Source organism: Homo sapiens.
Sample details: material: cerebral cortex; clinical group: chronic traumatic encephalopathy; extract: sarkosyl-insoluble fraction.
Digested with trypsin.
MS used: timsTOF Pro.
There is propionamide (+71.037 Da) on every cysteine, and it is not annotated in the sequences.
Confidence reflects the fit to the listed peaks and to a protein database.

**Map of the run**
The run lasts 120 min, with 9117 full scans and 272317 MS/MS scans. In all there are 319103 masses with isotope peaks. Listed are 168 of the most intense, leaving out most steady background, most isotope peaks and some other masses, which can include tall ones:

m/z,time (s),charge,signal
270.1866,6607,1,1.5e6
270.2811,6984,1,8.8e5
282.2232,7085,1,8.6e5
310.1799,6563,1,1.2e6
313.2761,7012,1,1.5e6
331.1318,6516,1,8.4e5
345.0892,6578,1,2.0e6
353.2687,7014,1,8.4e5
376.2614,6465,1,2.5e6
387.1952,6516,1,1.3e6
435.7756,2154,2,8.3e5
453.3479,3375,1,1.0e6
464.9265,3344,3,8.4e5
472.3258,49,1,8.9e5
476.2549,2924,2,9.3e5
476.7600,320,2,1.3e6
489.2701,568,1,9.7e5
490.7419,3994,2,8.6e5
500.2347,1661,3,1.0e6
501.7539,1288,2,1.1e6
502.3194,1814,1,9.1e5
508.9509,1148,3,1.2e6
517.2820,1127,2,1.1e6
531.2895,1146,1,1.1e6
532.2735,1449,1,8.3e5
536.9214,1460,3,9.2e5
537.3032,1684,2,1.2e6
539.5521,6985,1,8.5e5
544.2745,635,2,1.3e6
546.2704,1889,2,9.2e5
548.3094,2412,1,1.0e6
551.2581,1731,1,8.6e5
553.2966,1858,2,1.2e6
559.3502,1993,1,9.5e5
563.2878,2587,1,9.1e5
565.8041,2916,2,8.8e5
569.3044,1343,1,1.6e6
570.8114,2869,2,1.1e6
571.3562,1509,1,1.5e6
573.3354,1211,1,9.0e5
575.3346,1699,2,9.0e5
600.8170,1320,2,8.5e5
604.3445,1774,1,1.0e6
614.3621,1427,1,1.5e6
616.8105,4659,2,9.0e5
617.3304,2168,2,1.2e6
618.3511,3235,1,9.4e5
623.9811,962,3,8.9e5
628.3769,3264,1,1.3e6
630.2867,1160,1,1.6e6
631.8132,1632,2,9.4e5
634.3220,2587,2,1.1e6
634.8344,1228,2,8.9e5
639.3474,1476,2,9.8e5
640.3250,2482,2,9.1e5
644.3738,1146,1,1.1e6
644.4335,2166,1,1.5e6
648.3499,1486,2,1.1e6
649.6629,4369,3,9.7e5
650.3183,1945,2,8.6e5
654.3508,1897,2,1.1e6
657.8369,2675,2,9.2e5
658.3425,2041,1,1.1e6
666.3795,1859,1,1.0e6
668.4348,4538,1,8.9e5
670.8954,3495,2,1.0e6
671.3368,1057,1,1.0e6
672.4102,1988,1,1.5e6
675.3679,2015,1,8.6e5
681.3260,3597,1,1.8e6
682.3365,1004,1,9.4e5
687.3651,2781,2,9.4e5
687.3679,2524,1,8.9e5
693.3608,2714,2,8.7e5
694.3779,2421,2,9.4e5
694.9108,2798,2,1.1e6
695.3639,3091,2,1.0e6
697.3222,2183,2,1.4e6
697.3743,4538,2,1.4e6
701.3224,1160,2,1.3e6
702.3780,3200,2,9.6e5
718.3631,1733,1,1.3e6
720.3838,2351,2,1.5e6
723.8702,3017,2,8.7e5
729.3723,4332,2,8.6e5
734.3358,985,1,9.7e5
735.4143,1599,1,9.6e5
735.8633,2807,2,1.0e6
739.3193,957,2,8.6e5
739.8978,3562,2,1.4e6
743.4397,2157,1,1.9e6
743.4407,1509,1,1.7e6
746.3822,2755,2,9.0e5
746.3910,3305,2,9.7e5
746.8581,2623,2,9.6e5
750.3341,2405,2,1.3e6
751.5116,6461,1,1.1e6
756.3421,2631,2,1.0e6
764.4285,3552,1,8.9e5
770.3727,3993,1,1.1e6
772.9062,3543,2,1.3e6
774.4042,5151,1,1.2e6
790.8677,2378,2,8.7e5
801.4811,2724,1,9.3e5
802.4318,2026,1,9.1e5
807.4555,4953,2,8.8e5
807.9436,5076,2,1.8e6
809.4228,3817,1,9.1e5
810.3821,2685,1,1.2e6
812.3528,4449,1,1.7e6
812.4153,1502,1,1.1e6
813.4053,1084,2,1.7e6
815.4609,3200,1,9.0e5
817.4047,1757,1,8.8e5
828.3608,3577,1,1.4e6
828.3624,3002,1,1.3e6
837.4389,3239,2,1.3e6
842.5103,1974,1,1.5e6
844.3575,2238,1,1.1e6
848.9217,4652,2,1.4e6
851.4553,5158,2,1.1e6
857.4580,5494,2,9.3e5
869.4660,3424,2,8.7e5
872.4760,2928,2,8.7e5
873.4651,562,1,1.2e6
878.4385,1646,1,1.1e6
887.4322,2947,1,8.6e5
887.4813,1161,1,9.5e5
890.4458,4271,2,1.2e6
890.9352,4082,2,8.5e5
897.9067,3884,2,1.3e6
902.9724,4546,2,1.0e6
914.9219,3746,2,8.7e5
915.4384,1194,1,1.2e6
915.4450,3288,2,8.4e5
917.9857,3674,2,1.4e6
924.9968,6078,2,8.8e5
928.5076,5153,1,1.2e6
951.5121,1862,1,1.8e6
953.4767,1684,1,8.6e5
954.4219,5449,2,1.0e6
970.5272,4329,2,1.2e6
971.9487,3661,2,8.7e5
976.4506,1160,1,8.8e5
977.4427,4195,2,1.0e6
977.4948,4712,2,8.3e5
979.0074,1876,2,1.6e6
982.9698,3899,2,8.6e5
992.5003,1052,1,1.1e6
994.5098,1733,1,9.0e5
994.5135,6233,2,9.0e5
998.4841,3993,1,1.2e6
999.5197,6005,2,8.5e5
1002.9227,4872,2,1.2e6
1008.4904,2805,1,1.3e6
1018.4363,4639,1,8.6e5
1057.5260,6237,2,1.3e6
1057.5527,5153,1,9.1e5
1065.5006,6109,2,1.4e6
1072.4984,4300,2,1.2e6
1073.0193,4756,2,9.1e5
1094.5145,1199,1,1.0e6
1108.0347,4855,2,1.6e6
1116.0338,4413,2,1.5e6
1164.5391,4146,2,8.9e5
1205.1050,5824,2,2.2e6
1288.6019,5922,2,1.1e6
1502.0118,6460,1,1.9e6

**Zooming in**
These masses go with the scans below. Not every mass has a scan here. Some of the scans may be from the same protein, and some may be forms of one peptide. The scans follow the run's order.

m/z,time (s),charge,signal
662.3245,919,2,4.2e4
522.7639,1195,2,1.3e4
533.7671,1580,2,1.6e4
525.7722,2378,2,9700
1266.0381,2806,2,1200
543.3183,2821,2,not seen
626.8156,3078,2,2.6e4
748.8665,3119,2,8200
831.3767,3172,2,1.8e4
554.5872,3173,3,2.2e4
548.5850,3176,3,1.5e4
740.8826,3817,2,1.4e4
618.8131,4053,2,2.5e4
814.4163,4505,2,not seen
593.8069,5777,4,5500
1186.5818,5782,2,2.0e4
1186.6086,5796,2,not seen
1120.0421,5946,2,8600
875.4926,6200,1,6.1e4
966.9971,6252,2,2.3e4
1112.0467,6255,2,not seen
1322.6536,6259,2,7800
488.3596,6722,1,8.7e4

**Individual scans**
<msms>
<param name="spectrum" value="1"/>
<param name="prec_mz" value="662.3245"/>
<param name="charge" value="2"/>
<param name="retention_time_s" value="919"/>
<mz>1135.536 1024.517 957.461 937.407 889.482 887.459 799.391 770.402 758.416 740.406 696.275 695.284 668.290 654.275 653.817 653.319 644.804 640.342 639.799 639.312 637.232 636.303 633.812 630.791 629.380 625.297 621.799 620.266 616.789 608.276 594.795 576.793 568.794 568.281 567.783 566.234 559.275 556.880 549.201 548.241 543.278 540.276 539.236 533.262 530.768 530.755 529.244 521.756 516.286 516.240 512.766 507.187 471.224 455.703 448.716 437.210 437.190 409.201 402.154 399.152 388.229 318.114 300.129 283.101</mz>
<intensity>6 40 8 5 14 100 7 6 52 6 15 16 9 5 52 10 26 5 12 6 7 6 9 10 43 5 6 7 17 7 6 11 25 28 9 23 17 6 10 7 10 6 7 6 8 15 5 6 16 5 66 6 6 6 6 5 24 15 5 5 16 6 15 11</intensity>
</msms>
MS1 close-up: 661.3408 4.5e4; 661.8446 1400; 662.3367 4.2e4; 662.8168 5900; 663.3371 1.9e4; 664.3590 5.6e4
Interpreted peaks:
388.23  y3
516.29  y4
629.38  y5
758.42  y6
887.46  y7
1024.52  y8
512.77  y8²⁺
576.79  y9²⁺
633.81  y10²⁺
300.13  b3
437.19  b4
566.23  b5
695.28  b6
740.41  y6-H2O
1135.54  y9-NH3
567.78  y9-H2O²⁺
568.28  y9-NH3²⁺
625.30  y10-NH3²⁺
283.10  b3-NH3
549.20  b5-NH3
653.32  prec-H2O²⁺
653.82  prec-NH3²⁺
Hits:
* GNQHEELQNVR | near certain, 99%

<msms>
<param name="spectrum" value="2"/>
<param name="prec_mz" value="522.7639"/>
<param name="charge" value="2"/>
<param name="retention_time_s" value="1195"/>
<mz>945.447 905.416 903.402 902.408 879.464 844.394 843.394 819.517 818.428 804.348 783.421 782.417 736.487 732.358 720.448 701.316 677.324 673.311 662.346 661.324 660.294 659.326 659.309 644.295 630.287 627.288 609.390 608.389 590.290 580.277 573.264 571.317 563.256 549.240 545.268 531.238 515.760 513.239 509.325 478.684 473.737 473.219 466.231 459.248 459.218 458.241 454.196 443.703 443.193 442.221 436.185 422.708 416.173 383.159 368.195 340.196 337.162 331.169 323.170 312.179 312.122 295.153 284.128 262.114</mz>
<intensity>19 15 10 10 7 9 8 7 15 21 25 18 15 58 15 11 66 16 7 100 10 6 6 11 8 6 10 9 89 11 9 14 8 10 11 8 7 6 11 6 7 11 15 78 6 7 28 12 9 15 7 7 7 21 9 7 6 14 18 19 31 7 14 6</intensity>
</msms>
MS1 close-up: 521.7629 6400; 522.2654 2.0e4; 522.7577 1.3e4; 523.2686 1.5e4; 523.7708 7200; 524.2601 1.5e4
Interpreted peaks:
466.23  y4
580.28  y5
677.32  y6
945.45  y9
473.22  y9²⁺
368.20  b4
563.26  y5-NH3
659.31  y6-H2O
660.29  y6-NH3
Hits:
* VAT(-h2o)NPNFDGK | toss-up, 40%

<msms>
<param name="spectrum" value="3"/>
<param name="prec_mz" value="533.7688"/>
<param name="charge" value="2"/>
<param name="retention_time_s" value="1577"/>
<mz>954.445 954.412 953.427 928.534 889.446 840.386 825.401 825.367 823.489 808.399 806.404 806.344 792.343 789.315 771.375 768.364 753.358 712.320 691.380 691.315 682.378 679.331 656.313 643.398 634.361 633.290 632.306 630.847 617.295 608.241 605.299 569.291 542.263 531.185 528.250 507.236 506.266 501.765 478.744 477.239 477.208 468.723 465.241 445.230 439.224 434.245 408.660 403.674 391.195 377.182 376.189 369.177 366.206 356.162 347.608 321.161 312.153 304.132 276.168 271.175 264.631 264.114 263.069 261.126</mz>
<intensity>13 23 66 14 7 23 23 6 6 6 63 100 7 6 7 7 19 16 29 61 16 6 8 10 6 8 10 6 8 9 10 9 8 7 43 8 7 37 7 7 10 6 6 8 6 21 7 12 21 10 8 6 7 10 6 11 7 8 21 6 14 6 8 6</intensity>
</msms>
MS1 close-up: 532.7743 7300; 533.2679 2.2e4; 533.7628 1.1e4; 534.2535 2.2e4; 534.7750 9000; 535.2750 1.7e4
Interpreted peaks:
321.16  y2
434.25  y3
634.36  y5
691.38  y6
806.40  y7
953.43  y8
261.13  b2
633.29  b6
304.13  y2-NH3
889.45  y8-CH4SO
312.15  b3-CH4SO
369.18  b4-CH4SO
569.29  b6-CH4SO
682.38  b7-CH4SO
605.30  a6
501.77  prec-CH4SO²⁺
Hits:
* LM(ox)DGTVLCK | near certain, 99%

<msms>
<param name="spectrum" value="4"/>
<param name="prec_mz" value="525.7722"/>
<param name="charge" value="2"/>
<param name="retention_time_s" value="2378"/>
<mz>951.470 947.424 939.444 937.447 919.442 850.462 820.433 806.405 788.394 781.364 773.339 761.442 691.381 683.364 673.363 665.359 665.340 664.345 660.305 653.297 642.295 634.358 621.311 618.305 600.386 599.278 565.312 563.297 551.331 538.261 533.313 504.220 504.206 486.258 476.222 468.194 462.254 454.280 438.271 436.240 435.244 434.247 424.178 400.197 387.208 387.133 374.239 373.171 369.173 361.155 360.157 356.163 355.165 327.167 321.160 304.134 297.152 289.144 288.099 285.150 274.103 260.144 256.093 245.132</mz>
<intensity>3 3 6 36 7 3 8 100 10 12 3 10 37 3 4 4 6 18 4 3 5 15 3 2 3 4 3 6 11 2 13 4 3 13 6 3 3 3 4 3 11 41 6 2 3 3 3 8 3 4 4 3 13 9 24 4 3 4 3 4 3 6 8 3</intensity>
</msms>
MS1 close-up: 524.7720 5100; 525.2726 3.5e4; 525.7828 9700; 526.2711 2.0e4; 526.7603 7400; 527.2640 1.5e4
Against scan 3, the neutral mass is about 15.99 Da lighter. The peaks in common include that scan's y2, y3, y5, y6 and y7. Moved by the same mass: that scan's b2 to 245.13, y8 to 937.45.
Interpreted peaks:
321.16  y2
434.25  y3
533.31  y4
634.36  y5
691.38  y6
806.41  y7
937.45  y8
245.13  b2
360.16  b3
304.13  y2-NH3
673.36  y6-H2O
788.39  y7-H2O
919.44  y8-H2O
599.28  b6-H2O
256.09  internal DGT-H2O
274.10  internal DGT
373.17  internal DGTV
387.21  internal VLC
Hits:
* LMDGTVLCK | near certain, 99%

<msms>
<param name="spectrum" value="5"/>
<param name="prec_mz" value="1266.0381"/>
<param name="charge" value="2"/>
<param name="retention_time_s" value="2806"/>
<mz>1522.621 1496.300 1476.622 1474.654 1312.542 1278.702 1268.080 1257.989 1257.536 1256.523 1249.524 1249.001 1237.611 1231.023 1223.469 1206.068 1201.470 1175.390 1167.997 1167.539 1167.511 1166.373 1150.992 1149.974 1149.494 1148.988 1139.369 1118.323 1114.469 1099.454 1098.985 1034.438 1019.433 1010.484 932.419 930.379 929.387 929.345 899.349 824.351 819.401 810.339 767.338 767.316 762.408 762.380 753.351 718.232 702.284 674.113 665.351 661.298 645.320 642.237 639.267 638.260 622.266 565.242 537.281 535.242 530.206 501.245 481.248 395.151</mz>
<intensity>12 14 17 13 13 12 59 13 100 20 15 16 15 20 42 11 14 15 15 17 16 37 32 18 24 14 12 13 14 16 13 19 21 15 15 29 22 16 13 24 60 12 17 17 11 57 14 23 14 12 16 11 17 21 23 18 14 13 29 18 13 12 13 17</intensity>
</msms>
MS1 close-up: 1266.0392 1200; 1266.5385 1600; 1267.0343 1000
Interpreted peaks:
537.28  y4
762.38  y6
819.40  y7
1167.51  y10
1474.65  y13
1034.44  y17²⁺
1148.99  y19²⁺
638.26  b5
929.39  b7
1114.47  b9
1201.47  b10
1149.49  y10-H2O
1257.54  prec-NH3²⁺
501.25  internal PQFQ
Hits:
* FSTQCQYQGSYSSCGPQFQSR | near certain, 99%

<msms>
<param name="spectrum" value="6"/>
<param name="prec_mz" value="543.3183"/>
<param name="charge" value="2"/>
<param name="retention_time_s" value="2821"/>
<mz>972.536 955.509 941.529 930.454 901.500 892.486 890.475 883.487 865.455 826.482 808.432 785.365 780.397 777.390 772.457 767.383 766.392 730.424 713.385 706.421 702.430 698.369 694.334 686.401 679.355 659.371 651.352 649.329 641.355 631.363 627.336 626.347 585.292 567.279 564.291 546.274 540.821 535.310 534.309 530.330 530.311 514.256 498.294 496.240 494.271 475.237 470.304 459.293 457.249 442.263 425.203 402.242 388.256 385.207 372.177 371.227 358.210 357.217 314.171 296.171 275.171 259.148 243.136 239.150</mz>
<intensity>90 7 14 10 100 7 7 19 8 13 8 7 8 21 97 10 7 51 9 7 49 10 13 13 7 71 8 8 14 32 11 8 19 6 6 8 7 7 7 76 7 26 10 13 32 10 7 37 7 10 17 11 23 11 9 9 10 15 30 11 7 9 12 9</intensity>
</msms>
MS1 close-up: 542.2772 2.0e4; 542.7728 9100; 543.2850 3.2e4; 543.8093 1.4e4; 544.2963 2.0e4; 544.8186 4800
Interpreted peaks: -
Hits: no reliable match

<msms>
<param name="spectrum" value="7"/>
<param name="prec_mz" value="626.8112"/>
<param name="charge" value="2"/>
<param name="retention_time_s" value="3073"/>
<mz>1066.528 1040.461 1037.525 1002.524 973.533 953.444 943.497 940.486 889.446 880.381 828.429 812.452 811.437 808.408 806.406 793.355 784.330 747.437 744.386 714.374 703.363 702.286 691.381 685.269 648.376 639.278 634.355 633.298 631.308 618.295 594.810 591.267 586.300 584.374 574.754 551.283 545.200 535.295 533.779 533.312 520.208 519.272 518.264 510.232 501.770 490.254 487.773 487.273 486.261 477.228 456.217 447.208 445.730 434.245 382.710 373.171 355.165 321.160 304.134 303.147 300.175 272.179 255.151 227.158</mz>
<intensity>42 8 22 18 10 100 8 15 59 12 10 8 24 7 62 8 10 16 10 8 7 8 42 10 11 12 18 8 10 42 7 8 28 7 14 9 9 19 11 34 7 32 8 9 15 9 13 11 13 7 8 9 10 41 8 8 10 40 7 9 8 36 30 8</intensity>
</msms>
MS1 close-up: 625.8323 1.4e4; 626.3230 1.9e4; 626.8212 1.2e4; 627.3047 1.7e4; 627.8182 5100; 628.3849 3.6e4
Relative to scan 3, this peptide measures about 186.08 Da heavier. Recurring here: that scan's y2, y3, y5, y6, y7 and y8. Moved by the same mass: that scan's b2 to 447.21 (b3 here).
Interpreted peaks:
321.16  y2
434.25  y3
533.31  y4
634.36  y5
691.38  y6
806.41  y7
953.44  y8
477.23  y8²⁺
1066.53  y9
300.18  b2
447.21  b3
303.15  y2-H2O
304.13  y2-NH3
889.45  y8-CH4SO
1002.52  y9-CH4SO
702.29  b6-H2O
272.18  a2
594.81  prec-CH4SO²⁺
618.30  prec-NH3²⁺
373.17  internal DGTV
Hits:
* WLM(ox)DGTVLCK | near certain, 99%

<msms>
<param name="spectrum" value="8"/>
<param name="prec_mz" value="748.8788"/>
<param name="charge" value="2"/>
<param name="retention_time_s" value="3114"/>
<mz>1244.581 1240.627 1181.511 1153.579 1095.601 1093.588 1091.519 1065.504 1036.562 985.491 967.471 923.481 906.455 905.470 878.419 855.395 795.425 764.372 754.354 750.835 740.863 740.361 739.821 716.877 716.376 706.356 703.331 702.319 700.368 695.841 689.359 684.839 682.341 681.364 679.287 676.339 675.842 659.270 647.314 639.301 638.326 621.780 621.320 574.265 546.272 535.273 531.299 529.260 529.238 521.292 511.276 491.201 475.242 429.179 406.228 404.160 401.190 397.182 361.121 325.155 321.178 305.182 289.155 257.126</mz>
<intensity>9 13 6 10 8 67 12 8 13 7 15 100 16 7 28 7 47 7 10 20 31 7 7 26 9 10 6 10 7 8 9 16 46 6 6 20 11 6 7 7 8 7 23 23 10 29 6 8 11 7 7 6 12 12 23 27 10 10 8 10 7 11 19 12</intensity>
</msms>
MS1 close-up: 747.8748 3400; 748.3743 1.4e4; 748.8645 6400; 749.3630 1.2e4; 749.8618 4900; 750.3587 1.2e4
Interpreted peaks:
305.18  y3
406.23  y4
535.27  y5
682.34  y6
795.43  y7
923.48  y8
1036.56  y9
1093.59  y10
1240.63  y11
684.84  y12²⁺
257.13  b3
404.16  b4
574.27  b6
702.32  b7
1091.52  b10
905.47  y8-H2O
906.46  y8-NH3
675.84  y12-H2O²⁺
676.34  y12-NH3²⁺
397.18  b5-CH4SO
638.33  b7-CH4SO
546.27  a6
716.88  prec-CH4SO²⁺
740.36  prec-NH3²⁺
Hits:
* AGQM(ox)GIQLFETSAK | near certain, 99%

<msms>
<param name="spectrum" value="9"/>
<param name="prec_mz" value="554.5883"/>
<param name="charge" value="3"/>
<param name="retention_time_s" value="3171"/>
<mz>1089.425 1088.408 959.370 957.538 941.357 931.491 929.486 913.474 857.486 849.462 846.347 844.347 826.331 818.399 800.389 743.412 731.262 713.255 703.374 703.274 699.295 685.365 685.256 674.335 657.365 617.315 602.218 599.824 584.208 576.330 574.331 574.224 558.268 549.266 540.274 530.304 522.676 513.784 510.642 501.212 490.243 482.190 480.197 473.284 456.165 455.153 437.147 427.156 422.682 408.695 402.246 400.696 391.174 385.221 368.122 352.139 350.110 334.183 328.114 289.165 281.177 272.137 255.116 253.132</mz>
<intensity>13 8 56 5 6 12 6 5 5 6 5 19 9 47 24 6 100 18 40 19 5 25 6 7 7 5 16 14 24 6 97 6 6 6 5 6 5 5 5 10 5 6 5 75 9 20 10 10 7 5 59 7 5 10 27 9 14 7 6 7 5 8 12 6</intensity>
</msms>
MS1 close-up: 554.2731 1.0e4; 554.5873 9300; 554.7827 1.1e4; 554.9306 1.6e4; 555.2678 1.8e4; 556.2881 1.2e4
Interpreted peaks:
289.17  y2
402.25  y3
473.28  y4
574.33  y5
703.37  y6
818.40  y7
931.49  y8
368.12  b3
455.15  b4
602.22  b5
731.26  b6
844.35  b7
422.68  b7²⁺
959.37  b8
480.20  b8²⁺
1088.41  b9
272.14  y2-NH3
385.22  y3-NH3
685.37  y6-H2O
800.39  y7-H2O
400.70  y7-H2O²⁺
913.47  y8-H2O
350.11  b3-H2O
437.15  b4-H2O
584.21  b5-H2O
713.26  b6-H2O
826.33  b7-H2O
941.36  b8-H2O
427.16  a4
574.22  a5
501.21  internal HSFE
Hits:
* DDHSFELDETALNR | near certain, 99%

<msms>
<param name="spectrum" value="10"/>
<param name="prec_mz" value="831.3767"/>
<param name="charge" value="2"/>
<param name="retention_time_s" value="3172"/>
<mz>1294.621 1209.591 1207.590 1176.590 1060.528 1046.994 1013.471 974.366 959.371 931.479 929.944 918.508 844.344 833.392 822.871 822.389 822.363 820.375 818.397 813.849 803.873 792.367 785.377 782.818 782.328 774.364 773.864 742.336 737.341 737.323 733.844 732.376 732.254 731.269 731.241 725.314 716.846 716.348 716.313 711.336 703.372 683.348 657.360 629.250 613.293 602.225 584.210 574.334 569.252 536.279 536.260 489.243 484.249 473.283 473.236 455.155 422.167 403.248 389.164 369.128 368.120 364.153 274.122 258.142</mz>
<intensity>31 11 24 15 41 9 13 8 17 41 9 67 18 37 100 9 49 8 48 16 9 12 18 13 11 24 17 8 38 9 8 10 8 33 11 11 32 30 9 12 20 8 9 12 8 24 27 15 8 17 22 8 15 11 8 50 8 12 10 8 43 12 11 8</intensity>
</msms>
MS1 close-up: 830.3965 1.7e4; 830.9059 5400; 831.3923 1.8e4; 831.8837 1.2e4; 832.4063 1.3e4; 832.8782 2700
Same neutral mass as scan 9, in a different charge state and at about the same time. Shared peaks include scan 9's b6, b7, b8, y4, y5, y6, y7 and y8.
Interpreted peaks:
473.28  y4
574.33  y5
703.37  y6
818.40  y7
931.48  y8
1060.53  y9
1207.59  y10
1294.62  y11
716.35  y12²⁺
773.86  y13²⁺
368.12  b3
455.16  b4
602.23  b5
731.27  b6
844.34  b7
959.37  b8
584.21  b5-H2O
822.36  prec-H2O²⁺
822.87  prec-NH3²⁺
364.15  internal SFE
716.85  y12²⁺+i
774.36  y13²⁺+i
Hits:
* DDHSFELDETALNR | near certain, 99%
Likely interfering peptide: INQQEEPGFEVITR (2+, m/z 830.42): b4 484.25, b5 613.29, b6 742.34, y8 918.51, y10 1176.59

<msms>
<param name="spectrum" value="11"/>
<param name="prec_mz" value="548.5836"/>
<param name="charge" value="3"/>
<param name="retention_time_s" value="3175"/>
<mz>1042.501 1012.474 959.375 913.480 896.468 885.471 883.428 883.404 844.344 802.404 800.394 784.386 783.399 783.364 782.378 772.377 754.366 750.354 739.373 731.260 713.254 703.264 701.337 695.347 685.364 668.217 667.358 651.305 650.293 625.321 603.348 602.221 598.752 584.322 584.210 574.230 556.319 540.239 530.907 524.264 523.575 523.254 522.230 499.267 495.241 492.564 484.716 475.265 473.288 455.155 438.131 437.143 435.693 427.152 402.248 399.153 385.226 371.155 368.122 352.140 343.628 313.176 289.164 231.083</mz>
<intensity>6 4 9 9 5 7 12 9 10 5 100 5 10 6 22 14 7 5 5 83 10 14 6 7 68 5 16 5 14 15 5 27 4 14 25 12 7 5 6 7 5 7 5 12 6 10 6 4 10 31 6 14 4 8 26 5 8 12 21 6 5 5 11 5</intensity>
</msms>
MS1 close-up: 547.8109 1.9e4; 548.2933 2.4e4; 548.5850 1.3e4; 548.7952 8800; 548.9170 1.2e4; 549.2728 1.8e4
Relative to scan 10, this peptide measures about 18.01 Da lighter. Shared peaks include scan 10's b3, b4, b5, b6, b7, b8 and y4. Shifted by that mass: scan 10's y5 to 556.32, y6 to 685.36, y7 to 800.39, y8 to 913.48, y9 to 1042.50.
Interpreted peaks:
289.16  y2
402.25  y3
473.29  y4
556.32  y5
685.36  y6
800.39  y7
913.48  y8
1042.50  y9
368.12  b3
455.16  b4
602.22  b5
731.26  b6
844.34  b7
959.38  b8
385.23  y3-NH3
667.36  y6-H2O
782.38  y7-H2O
783.36  y7-NH3
437.14  b4-H2O
584.21  b5-H2O
713.25  b6-H2O
574.23  a5
399.15  internal DET(-h2o)A
Hits:
* DDHSFELDET(-h2o)ALNR | likely, 80%
* DDHSFELDE(-h2o)TALNR | long shot, 5%
Too few site-determining ions to place the modification firmly.

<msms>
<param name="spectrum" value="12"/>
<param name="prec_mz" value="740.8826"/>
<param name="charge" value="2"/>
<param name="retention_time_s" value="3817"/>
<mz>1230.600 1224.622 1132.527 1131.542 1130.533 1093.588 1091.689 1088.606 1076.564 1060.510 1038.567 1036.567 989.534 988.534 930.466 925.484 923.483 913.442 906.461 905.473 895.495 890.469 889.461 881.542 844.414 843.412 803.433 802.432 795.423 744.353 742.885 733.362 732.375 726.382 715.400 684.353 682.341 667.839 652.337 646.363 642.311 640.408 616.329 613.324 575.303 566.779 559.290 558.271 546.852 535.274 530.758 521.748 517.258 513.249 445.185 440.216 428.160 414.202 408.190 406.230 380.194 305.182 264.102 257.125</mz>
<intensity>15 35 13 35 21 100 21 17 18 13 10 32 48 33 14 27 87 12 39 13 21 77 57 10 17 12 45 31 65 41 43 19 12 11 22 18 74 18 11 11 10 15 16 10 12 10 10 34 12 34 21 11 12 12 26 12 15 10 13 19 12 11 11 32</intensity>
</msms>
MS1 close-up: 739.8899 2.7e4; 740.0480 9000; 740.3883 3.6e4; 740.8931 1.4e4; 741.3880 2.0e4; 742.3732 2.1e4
Compared with scan 8, this peptide measures about 15.99 Da lighter. Recurring here: scan 8's y3, y4, y5, y6, y7, y8, y9 and y10. Shifted by that mass: that scan's b6 to 558.27, y11 to 1224.62.
Interpreted peaks:
305.18  y3
406.23  y4
535.27  y5
682.34  y6
795.42  y7
923.48  y8
1036.57  y9
1093.59  y10
1224.62  y11
257.13  b3
445.19  b5
558.27  b6
517.26  y5-H2O
905.47  y8-H2O
906.46  y8-NH3
1076.56  y10-NH3
667.84  y12-H2O²⁺
428.16  b5-NH3
Hits:
* AGQMGIQLFETSAK | near certain, 99%

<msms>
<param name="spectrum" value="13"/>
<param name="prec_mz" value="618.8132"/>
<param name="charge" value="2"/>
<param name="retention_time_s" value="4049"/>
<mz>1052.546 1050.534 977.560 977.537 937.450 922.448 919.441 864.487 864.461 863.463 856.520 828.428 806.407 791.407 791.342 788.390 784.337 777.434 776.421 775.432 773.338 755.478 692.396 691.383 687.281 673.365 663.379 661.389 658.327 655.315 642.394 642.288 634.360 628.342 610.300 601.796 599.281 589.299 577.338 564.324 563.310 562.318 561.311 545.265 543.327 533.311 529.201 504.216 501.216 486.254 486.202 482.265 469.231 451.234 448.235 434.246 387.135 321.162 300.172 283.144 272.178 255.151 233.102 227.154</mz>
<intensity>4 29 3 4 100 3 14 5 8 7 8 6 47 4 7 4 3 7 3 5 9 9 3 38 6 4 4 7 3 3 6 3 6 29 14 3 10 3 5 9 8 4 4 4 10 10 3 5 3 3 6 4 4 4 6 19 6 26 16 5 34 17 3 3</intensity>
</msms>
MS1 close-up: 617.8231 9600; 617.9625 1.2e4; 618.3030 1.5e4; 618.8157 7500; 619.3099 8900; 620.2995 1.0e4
Compared with scan 7, this peptide measures about 16.00 Da lighter. The peaks in common include scan 7's b2, y2, y3, y4, y5, y6 and y7. Shifted by that mass, divided by the ion's charge: scan 7's y8 to 937.45, y8²⁺ to 469.23, y9 to 1050.53.
Interpreted peaks:
321.16  y2
434.25  y3
533.31  y4
634.36  y5
691.38  y6
806.41  y7
937.45  y8
469.23  y8²⁺
1050.53  y9
300.17  b2
673.37  y6-H2O
788.39  y7-H2O
919.44  y8-H2O
272.18  a2
610.30  prec-NH3²⁺
Hits:
* WLMDGTVLCK | near certain, 99%

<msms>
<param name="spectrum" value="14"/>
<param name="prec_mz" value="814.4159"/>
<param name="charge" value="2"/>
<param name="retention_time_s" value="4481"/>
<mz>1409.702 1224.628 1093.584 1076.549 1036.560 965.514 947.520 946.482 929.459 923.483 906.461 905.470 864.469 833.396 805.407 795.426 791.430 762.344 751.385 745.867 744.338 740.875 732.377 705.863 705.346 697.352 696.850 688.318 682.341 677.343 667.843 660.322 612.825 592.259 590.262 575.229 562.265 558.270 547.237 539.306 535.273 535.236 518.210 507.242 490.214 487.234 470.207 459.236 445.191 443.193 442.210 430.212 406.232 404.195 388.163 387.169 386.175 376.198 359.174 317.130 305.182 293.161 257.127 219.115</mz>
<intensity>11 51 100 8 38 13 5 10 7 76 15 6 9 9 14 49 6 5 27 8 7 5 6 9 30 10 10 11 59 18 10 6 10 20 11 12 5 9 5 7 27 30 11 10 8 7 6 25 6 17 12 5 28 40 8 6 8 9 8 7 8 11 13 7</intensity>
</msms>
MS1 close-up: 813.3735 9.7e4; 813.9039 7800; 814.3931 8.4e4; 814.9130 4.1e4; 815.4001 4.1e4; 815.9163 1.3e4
Compared with scan 12, the neutral mass is about 147.07 Da heavier. Shared peaks include that scan's y4, y5, y6, y7, y8, y9, y10 and y11. Shifted by that mass: that scan's b3 to 404.20 (b4 here), b5 to 592.26 (b6 here), b6 to 705.35 (b7 here).
Interpreted peaks:
305.18  y3
406.23  y4
535.27  y5
682.34  y6
795.43  y7
923.48  y8
1036.56  y9
1093.58  y10
1224.63  y11
612.83  y11²⁺
1409.70  y13
740.88  y14²⁺
219.12  b2
404.20  b4
535.24  b5
592.26  b6
705.35  b7
833.40  b8
946.48  b9
905.47  y8-H2O
906.46  y8-NH3
1076.55  y10-NH3
667.84  y12-H2O²⁺
696.85  y13-NH3²⁺
732.38  y14-NH3²⁺
386.18  b4-H2O
387.17  b4-NH3
518.21  b5-NH3
575.23  b6-NH3
688.32  b7-NH3
929.46  b9-NH3
376.20  a4
507.24  a5
677.34  a7
805.41  prec-H2O²⁺
317.13  internal GQM
388.16  internal AGQM
430.21  internal QMGI
697.35  y13-NH3²⁺+i
Hits:
* FAGQMGIQLFETSAK | near certain, 99%

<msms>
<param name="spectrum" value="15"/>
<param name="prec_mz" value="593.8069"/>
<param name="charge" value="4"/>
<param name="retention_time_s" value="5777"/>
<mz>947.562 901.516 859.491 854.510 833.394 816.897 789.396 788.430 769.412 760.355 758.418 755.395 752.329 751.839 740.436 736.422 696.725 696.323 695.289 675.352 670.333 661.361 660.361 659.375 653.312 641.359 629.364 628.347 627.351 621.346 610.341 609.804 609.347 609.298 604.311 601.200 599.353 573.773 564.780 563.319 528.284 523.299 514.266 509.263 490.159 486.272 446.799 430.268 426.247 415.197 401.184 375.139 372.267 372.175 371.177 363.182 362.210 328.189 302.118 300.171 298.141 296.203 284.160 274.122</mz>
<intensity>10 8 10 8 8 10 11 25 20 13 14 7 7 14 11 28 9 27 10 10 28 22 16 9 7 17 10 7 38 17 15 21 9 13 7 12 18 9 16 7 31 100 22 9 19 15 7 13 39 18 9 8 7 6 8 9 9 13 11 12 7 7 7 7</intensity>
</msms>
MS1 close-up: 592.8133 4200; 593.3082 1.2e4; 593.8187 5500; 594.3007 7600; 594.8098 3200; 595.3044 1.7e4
Interpreted peaks:
426.25  y4
523.30  y5
660.36  y6
789.40  y7
509.26  y9²⁺
609.30  y11²⁺
696.32  y12²⁺
760.36  y13²⁺
816.90  y14²⁺
328.19  b3
514.27  b4
627.35  b5
740.44  b6
564.78  y10-H2O²⁺
751.84  y13-NH3²⁺
609.35  b5-H2O
486.27  a4
599.35  a5
401.18  internal VDW
415.20  internal DWI
490.16  internal CAED
528.28  internal DWII
Hits:
* LVDWIILQCAEDIEHPPPGR | near certain, 99%

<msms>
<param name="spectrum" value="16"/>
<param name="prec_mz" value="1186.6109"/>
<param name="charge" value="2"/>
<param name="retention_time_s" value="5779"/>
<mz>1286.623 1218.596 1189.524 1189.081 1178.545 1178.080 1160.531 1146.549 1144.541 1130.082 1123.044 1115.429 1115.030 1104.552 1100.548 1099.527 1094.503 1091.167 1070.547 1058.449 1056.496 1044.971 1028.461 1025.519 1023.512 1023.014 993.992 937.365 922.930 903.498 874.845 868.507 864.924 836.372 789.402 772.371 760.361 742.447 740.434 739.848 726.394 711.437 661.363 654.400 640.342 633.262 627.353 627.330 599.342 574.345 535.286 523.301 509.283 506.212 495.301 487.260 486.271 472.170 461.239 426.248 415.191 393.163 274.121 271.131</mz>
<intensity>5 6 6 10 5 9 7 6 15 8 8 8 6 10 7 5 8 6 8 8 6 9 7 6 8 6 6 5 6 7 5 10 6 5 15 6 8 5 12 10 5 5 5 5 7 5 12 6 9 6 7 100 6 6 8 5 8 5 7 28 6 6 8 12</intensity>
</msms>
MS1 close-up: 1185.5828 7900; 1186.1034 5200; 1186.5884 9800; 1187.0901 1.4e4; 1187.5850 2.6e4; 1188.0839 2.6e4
Same neutral mass as scan 15, at another charge and at about the same time. Shared peaks include that scan's b5, b6, y4, y5, y7 and y13²⁺.
Interpreted peaks:
426.25  y4
523.30  y5
789.40  y7
1146.55  y10
760.36  y13²⁺
1023.01  y17²⁺
1130.08  y19²⁺
627.35  b5
740.43  b6
772.37  y7-NH3
864.92  y15-NH3²⁺
1178.08  prec-NH3²⁺
1023.51  y17²⁺+i
Hits:
* LVDWIILQCAEDIEHPPPGR | very likely, 90%

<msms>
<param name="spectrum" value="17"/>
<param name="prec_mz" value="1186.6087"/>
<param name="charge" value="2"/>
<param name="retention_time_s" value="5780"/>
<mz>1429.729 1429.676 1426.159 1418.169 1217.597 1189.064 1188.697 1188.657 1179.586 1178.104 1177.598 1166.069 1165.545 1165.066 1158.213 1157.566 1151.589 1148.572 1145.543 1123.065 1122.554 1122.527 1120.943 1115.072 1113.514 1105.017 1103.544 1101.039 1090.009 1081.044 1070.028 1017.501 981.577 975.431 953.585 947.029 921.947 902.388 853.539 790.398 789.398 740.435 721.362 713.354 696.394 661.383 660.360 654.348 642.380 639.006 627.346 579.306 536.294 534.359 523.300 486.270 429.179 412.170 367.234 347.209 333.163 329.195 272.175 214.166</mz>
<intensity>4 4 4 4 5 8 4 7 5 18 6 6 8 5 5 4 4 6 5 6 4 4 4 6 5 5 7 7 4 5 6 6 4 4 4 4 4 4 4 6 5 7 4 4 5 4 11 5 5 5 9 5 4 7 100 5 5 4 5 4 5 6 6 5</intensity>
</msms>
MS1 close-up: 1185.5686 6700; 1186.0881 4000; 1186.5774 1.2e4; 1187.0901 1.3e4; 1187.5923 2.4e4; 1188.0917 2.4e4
Same neutral mass as scan 15, in a different charge state and at about the same time. Recurring here: scan 15's b5, b6, y5, y6 and y7.
Interpreted peaks:
329.20  y3
523.30  y5
660.36  y6
789.40  y7
1017.50  y9
1217.60  y11
627.35  b5
740.44  b6
981.58  b8
953.59  a8
1177.60  prec-H2O²⁺
1178.10  prec-NH3²⁺
Hits:
* LVDWIILQCAEDIEHPPPGR | very likely, 90%

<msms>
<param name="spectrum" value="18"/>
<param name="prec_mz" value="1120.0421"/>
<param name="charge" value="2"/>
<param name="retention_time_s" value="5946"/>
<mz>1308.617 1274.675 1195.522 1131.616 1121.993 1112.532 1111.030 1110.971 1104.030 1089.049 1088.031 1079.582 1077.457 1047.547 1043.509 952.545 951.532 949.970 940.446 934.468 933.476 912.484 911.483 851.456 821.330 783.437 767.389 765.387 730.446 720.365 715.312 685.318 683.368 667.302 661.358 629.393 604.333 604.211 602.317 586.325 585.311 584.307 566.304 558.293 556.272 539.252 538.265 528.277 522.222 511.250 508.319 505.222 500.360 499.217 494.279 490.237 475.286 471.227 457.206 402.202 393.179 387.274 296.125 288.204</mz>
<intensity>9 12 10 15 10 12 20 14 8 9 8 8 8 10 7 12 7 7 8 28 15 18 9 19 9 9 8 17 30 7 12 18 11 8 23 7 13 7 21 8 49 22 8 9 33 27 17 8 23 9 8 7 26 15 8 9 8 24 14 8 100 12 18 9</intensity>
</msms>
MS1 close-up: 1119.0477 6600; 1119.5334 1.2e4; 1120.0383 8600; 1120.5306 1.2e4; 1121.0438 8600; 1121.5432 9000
Interpreted peaks:
288.20  y2
387.27  y3
500.36  y4
629.39  y5
730.45  y6
1131.62  y9
566.30  y9²⁺
457.21  b4
556.27  b5
685.32  b6
940.45  y15-NH3²⁺
538.27  b5-H2O
539.25  b5-NH3
667.30  b6-H2O
528.28  a5
1111.03  prec-H2O²⁺
Hits:
* ENVNVEEM(ox)FNCITELVLR | near certain, 99%

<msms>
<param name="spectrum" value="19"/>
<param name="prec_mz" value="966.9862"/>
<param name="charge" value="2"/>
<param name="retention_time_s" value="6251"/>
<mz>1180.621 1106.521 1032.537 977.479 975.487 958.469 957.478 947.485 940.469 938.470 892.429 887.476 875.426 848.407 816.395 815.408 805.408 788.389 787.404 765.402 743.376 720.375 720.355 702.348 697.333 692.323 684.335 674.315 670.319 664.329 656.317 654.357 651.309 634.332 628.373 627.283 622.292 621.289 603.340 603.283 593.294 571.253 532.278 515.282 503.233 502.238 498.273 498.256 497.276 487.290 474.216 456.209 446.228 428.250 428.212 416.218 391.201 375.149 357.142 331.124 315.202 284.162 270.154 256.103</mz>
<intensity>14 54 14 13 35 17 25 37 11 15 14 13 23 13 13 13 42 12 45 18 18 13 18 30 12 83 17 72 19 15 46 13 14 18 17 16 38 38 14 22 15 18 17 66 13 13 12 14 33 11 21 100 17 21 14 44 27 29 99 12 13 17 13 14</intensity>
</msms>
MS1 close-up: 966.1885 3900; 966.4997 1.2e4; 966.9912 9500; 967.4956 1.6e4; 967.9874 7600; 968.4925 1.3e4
Interpreted peaks:
940.47  y8
375.15  b4
474.22  b5
621.29  b6
692.32  b7
805.41  b8
892.43  b9
357.14  b4-H2O
456.21  b5-H2O
603.28  b6-H2O
674.32  b7-H2O
787.40  b8-H2O
975.49  b10-H2O
1106.52  b11-H2O
593.29  a6
664.33  a7
958.47  prec-NH3²⁺
428.25  internal SIQV
Hits:
* DSATVFALSTMISSIQVY | very likely, 90%

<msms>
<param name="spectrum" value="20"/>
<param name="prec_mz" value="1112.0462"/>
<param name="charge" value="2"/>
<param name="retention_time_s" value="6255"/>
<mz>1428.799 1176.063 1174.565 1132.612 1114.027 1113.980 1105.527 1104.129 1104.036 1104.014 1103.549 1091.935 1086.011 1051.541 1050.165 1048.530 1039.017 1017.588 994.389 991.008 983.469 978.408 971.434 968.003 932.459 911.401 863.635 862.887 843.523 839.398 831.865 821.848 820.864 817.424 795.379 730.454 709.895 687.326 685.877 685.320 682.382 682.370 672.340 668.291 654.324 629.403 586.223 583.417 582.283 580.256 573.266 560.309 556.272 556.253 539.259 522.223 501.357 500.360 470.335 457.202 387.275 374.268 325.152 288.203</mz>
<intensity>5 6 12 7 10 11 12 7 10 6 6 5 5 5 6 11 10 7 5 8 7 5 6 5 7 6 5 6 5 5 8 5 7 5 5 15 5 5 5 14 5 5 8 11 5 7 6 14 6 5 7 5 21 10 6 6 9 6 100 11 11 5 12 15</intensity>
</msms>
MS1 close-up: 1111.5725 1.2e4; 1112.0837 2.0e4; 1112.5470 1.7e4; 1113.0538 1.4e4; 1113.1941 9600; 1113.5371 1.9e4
Relative to scan 18, this peptide measures about 15.99 Da lighter. Recurring here: that scan's b4, b5, b6, y2, y3, y4, y5 and y6.
Interpreted peaks:
288.20  y2
387.28  y3
500.36  y4
629.40  y5
730.45  y6
843.52  y7
1017.59  y8
457.20  b4
556.27  b5
685.32  b6
932.46  y15-NH3²⁺
1039.02  y17-NH3²⁺
325.15  b3-H2O
539.26  b5-NH3
668.29  b6-NH3
1103.55  prec-NH3²⁺
Hits:
* ENVNVEEMFNCITELVLR | near certain, 99%

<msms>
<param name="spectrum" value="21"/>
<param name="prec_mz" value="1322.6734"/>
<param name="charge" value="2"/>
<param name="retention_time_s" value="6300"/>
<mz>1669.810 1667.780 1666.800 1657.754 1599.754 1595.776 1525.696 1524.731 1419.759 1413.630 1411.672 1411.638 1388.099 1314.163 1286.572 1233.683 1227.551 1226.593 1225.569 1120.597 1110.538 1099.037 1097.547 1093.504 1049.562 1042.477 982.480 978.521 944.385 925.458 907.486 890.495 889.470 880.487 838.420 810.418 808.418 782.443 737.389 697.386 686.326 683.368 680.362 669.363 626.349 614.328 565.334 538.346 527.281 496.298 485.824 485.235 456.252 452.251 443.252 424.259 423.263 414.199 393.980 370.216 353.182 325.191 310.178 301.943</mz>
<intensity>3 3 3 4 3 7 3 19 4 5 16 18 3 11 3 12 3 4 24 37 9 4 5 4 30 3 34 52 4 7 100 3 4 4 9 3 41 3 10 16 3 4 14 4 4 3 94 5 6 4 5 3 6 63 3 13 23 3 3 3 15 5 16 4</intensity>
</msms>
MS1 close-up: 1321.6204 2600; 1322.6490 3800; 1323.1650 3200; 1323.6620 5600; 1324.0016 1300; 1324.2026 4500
Interpreted peaks:
310.18  y2
423.26  y3
737.39  y6
838.42  y7
925.46  y8
982.48  y9
1110.54  y10
1225.57  y11
1411.64  y12
1524.73  y13
1595.78  y14
1666.80  y15
353.18  b4
452.25  b5
565.33  b6
680.36  b7
808.42  b8
907.49  b9
978.52  b10
1049.56  b11
1120.60  b12
1233.68  b13
1419.76  b14
1093.50  y10-NH3
889.47  b9-H2O
1314.16  prec-NH3²⁺
414.20  internal DQVA
Hits:
* (pyro)-ELGAVIDQVAAALWDQGSTNEALYK | likely, 75%

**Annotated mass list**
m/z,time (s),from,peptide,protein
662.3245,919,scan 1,GNQHEELQNVR,ATL1
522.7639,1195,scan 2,VAT(-h2o)NPNFDGK (only a guess),"ATL1, if the peptide is right"
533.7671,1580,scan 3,LM(ox)DGTVLCK,TAGLN3
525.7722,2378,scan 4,LMDGTVLCK,TAGLN3
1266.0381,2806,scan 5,FSTQCQYQGSYSSCGPQFQSR,"KPRP (or a close relative), a contaminant"
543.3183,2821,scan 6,unassigned,-
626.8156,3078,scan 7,WLM(ox)DGTVLCK,TAGLN3
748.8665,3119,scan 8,AGQM(ox)GIQLFETSAK,RAB35
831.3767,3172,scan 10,DDHSFELDETALNR,ATL1
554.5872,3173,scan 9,DDHSFELDETALNR,ATL1
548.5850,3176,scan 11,DDHSFELDET(-h2o)ALNR (site uncertain),ATL1
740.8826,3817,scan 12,AGQMGIQLFETSAK,RAB35
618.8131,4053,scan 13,WLMDGTVLCK,TAGLN3
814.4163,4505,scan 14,FAGQMGIQLFETSAK,RAB35
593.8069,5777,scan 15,LVDWIILQCAEDIEHPPPGR,TAGLN3
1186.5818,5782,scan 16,LVDWIILQCAEDIEHPPPGR,TAGLN3
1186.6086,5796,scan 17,LVDWIILQCAEDIEHPPPGR,TAGLN3
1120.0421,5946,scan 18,ENVNVEEM(ox)FNCITELVLR,RAB35
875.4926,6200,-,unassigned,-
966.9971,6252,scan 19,DSATVFALSTMISSIQVY,ATL1
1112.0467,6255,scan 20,ENVNVEEMFNCITELVLR,RAB35
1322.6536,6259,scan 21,(pyro)-ELGAVIDQVAAALWDQGSTNEALYK (uncertain),"ATL1, if the peptide is right"
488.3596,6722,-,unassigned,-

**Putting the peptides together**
- Scans 1, 9, 10, 11 and 19: 3 peptides of Atlastin-1 (ATL1, Q8WXF7). These scans cover residues 42-55, 159-176 and 244-254 of its 558 residues. Scans 2 and 21 may belong here too.
- Scans 3, 4, 7, 13, 15, 16 and 17: 3 peptides of Transgelin-3 (TAGLN3, Q9UI15). These scans cover residues 30-49 and 55-64 of its 199 residues.
- Scans 8, 12, 14, 18 and 20: 3 peptides of Ras-related protein Rab-35 (RAB35, Q15286). These scans cover residues 138-170 of its 201 residues.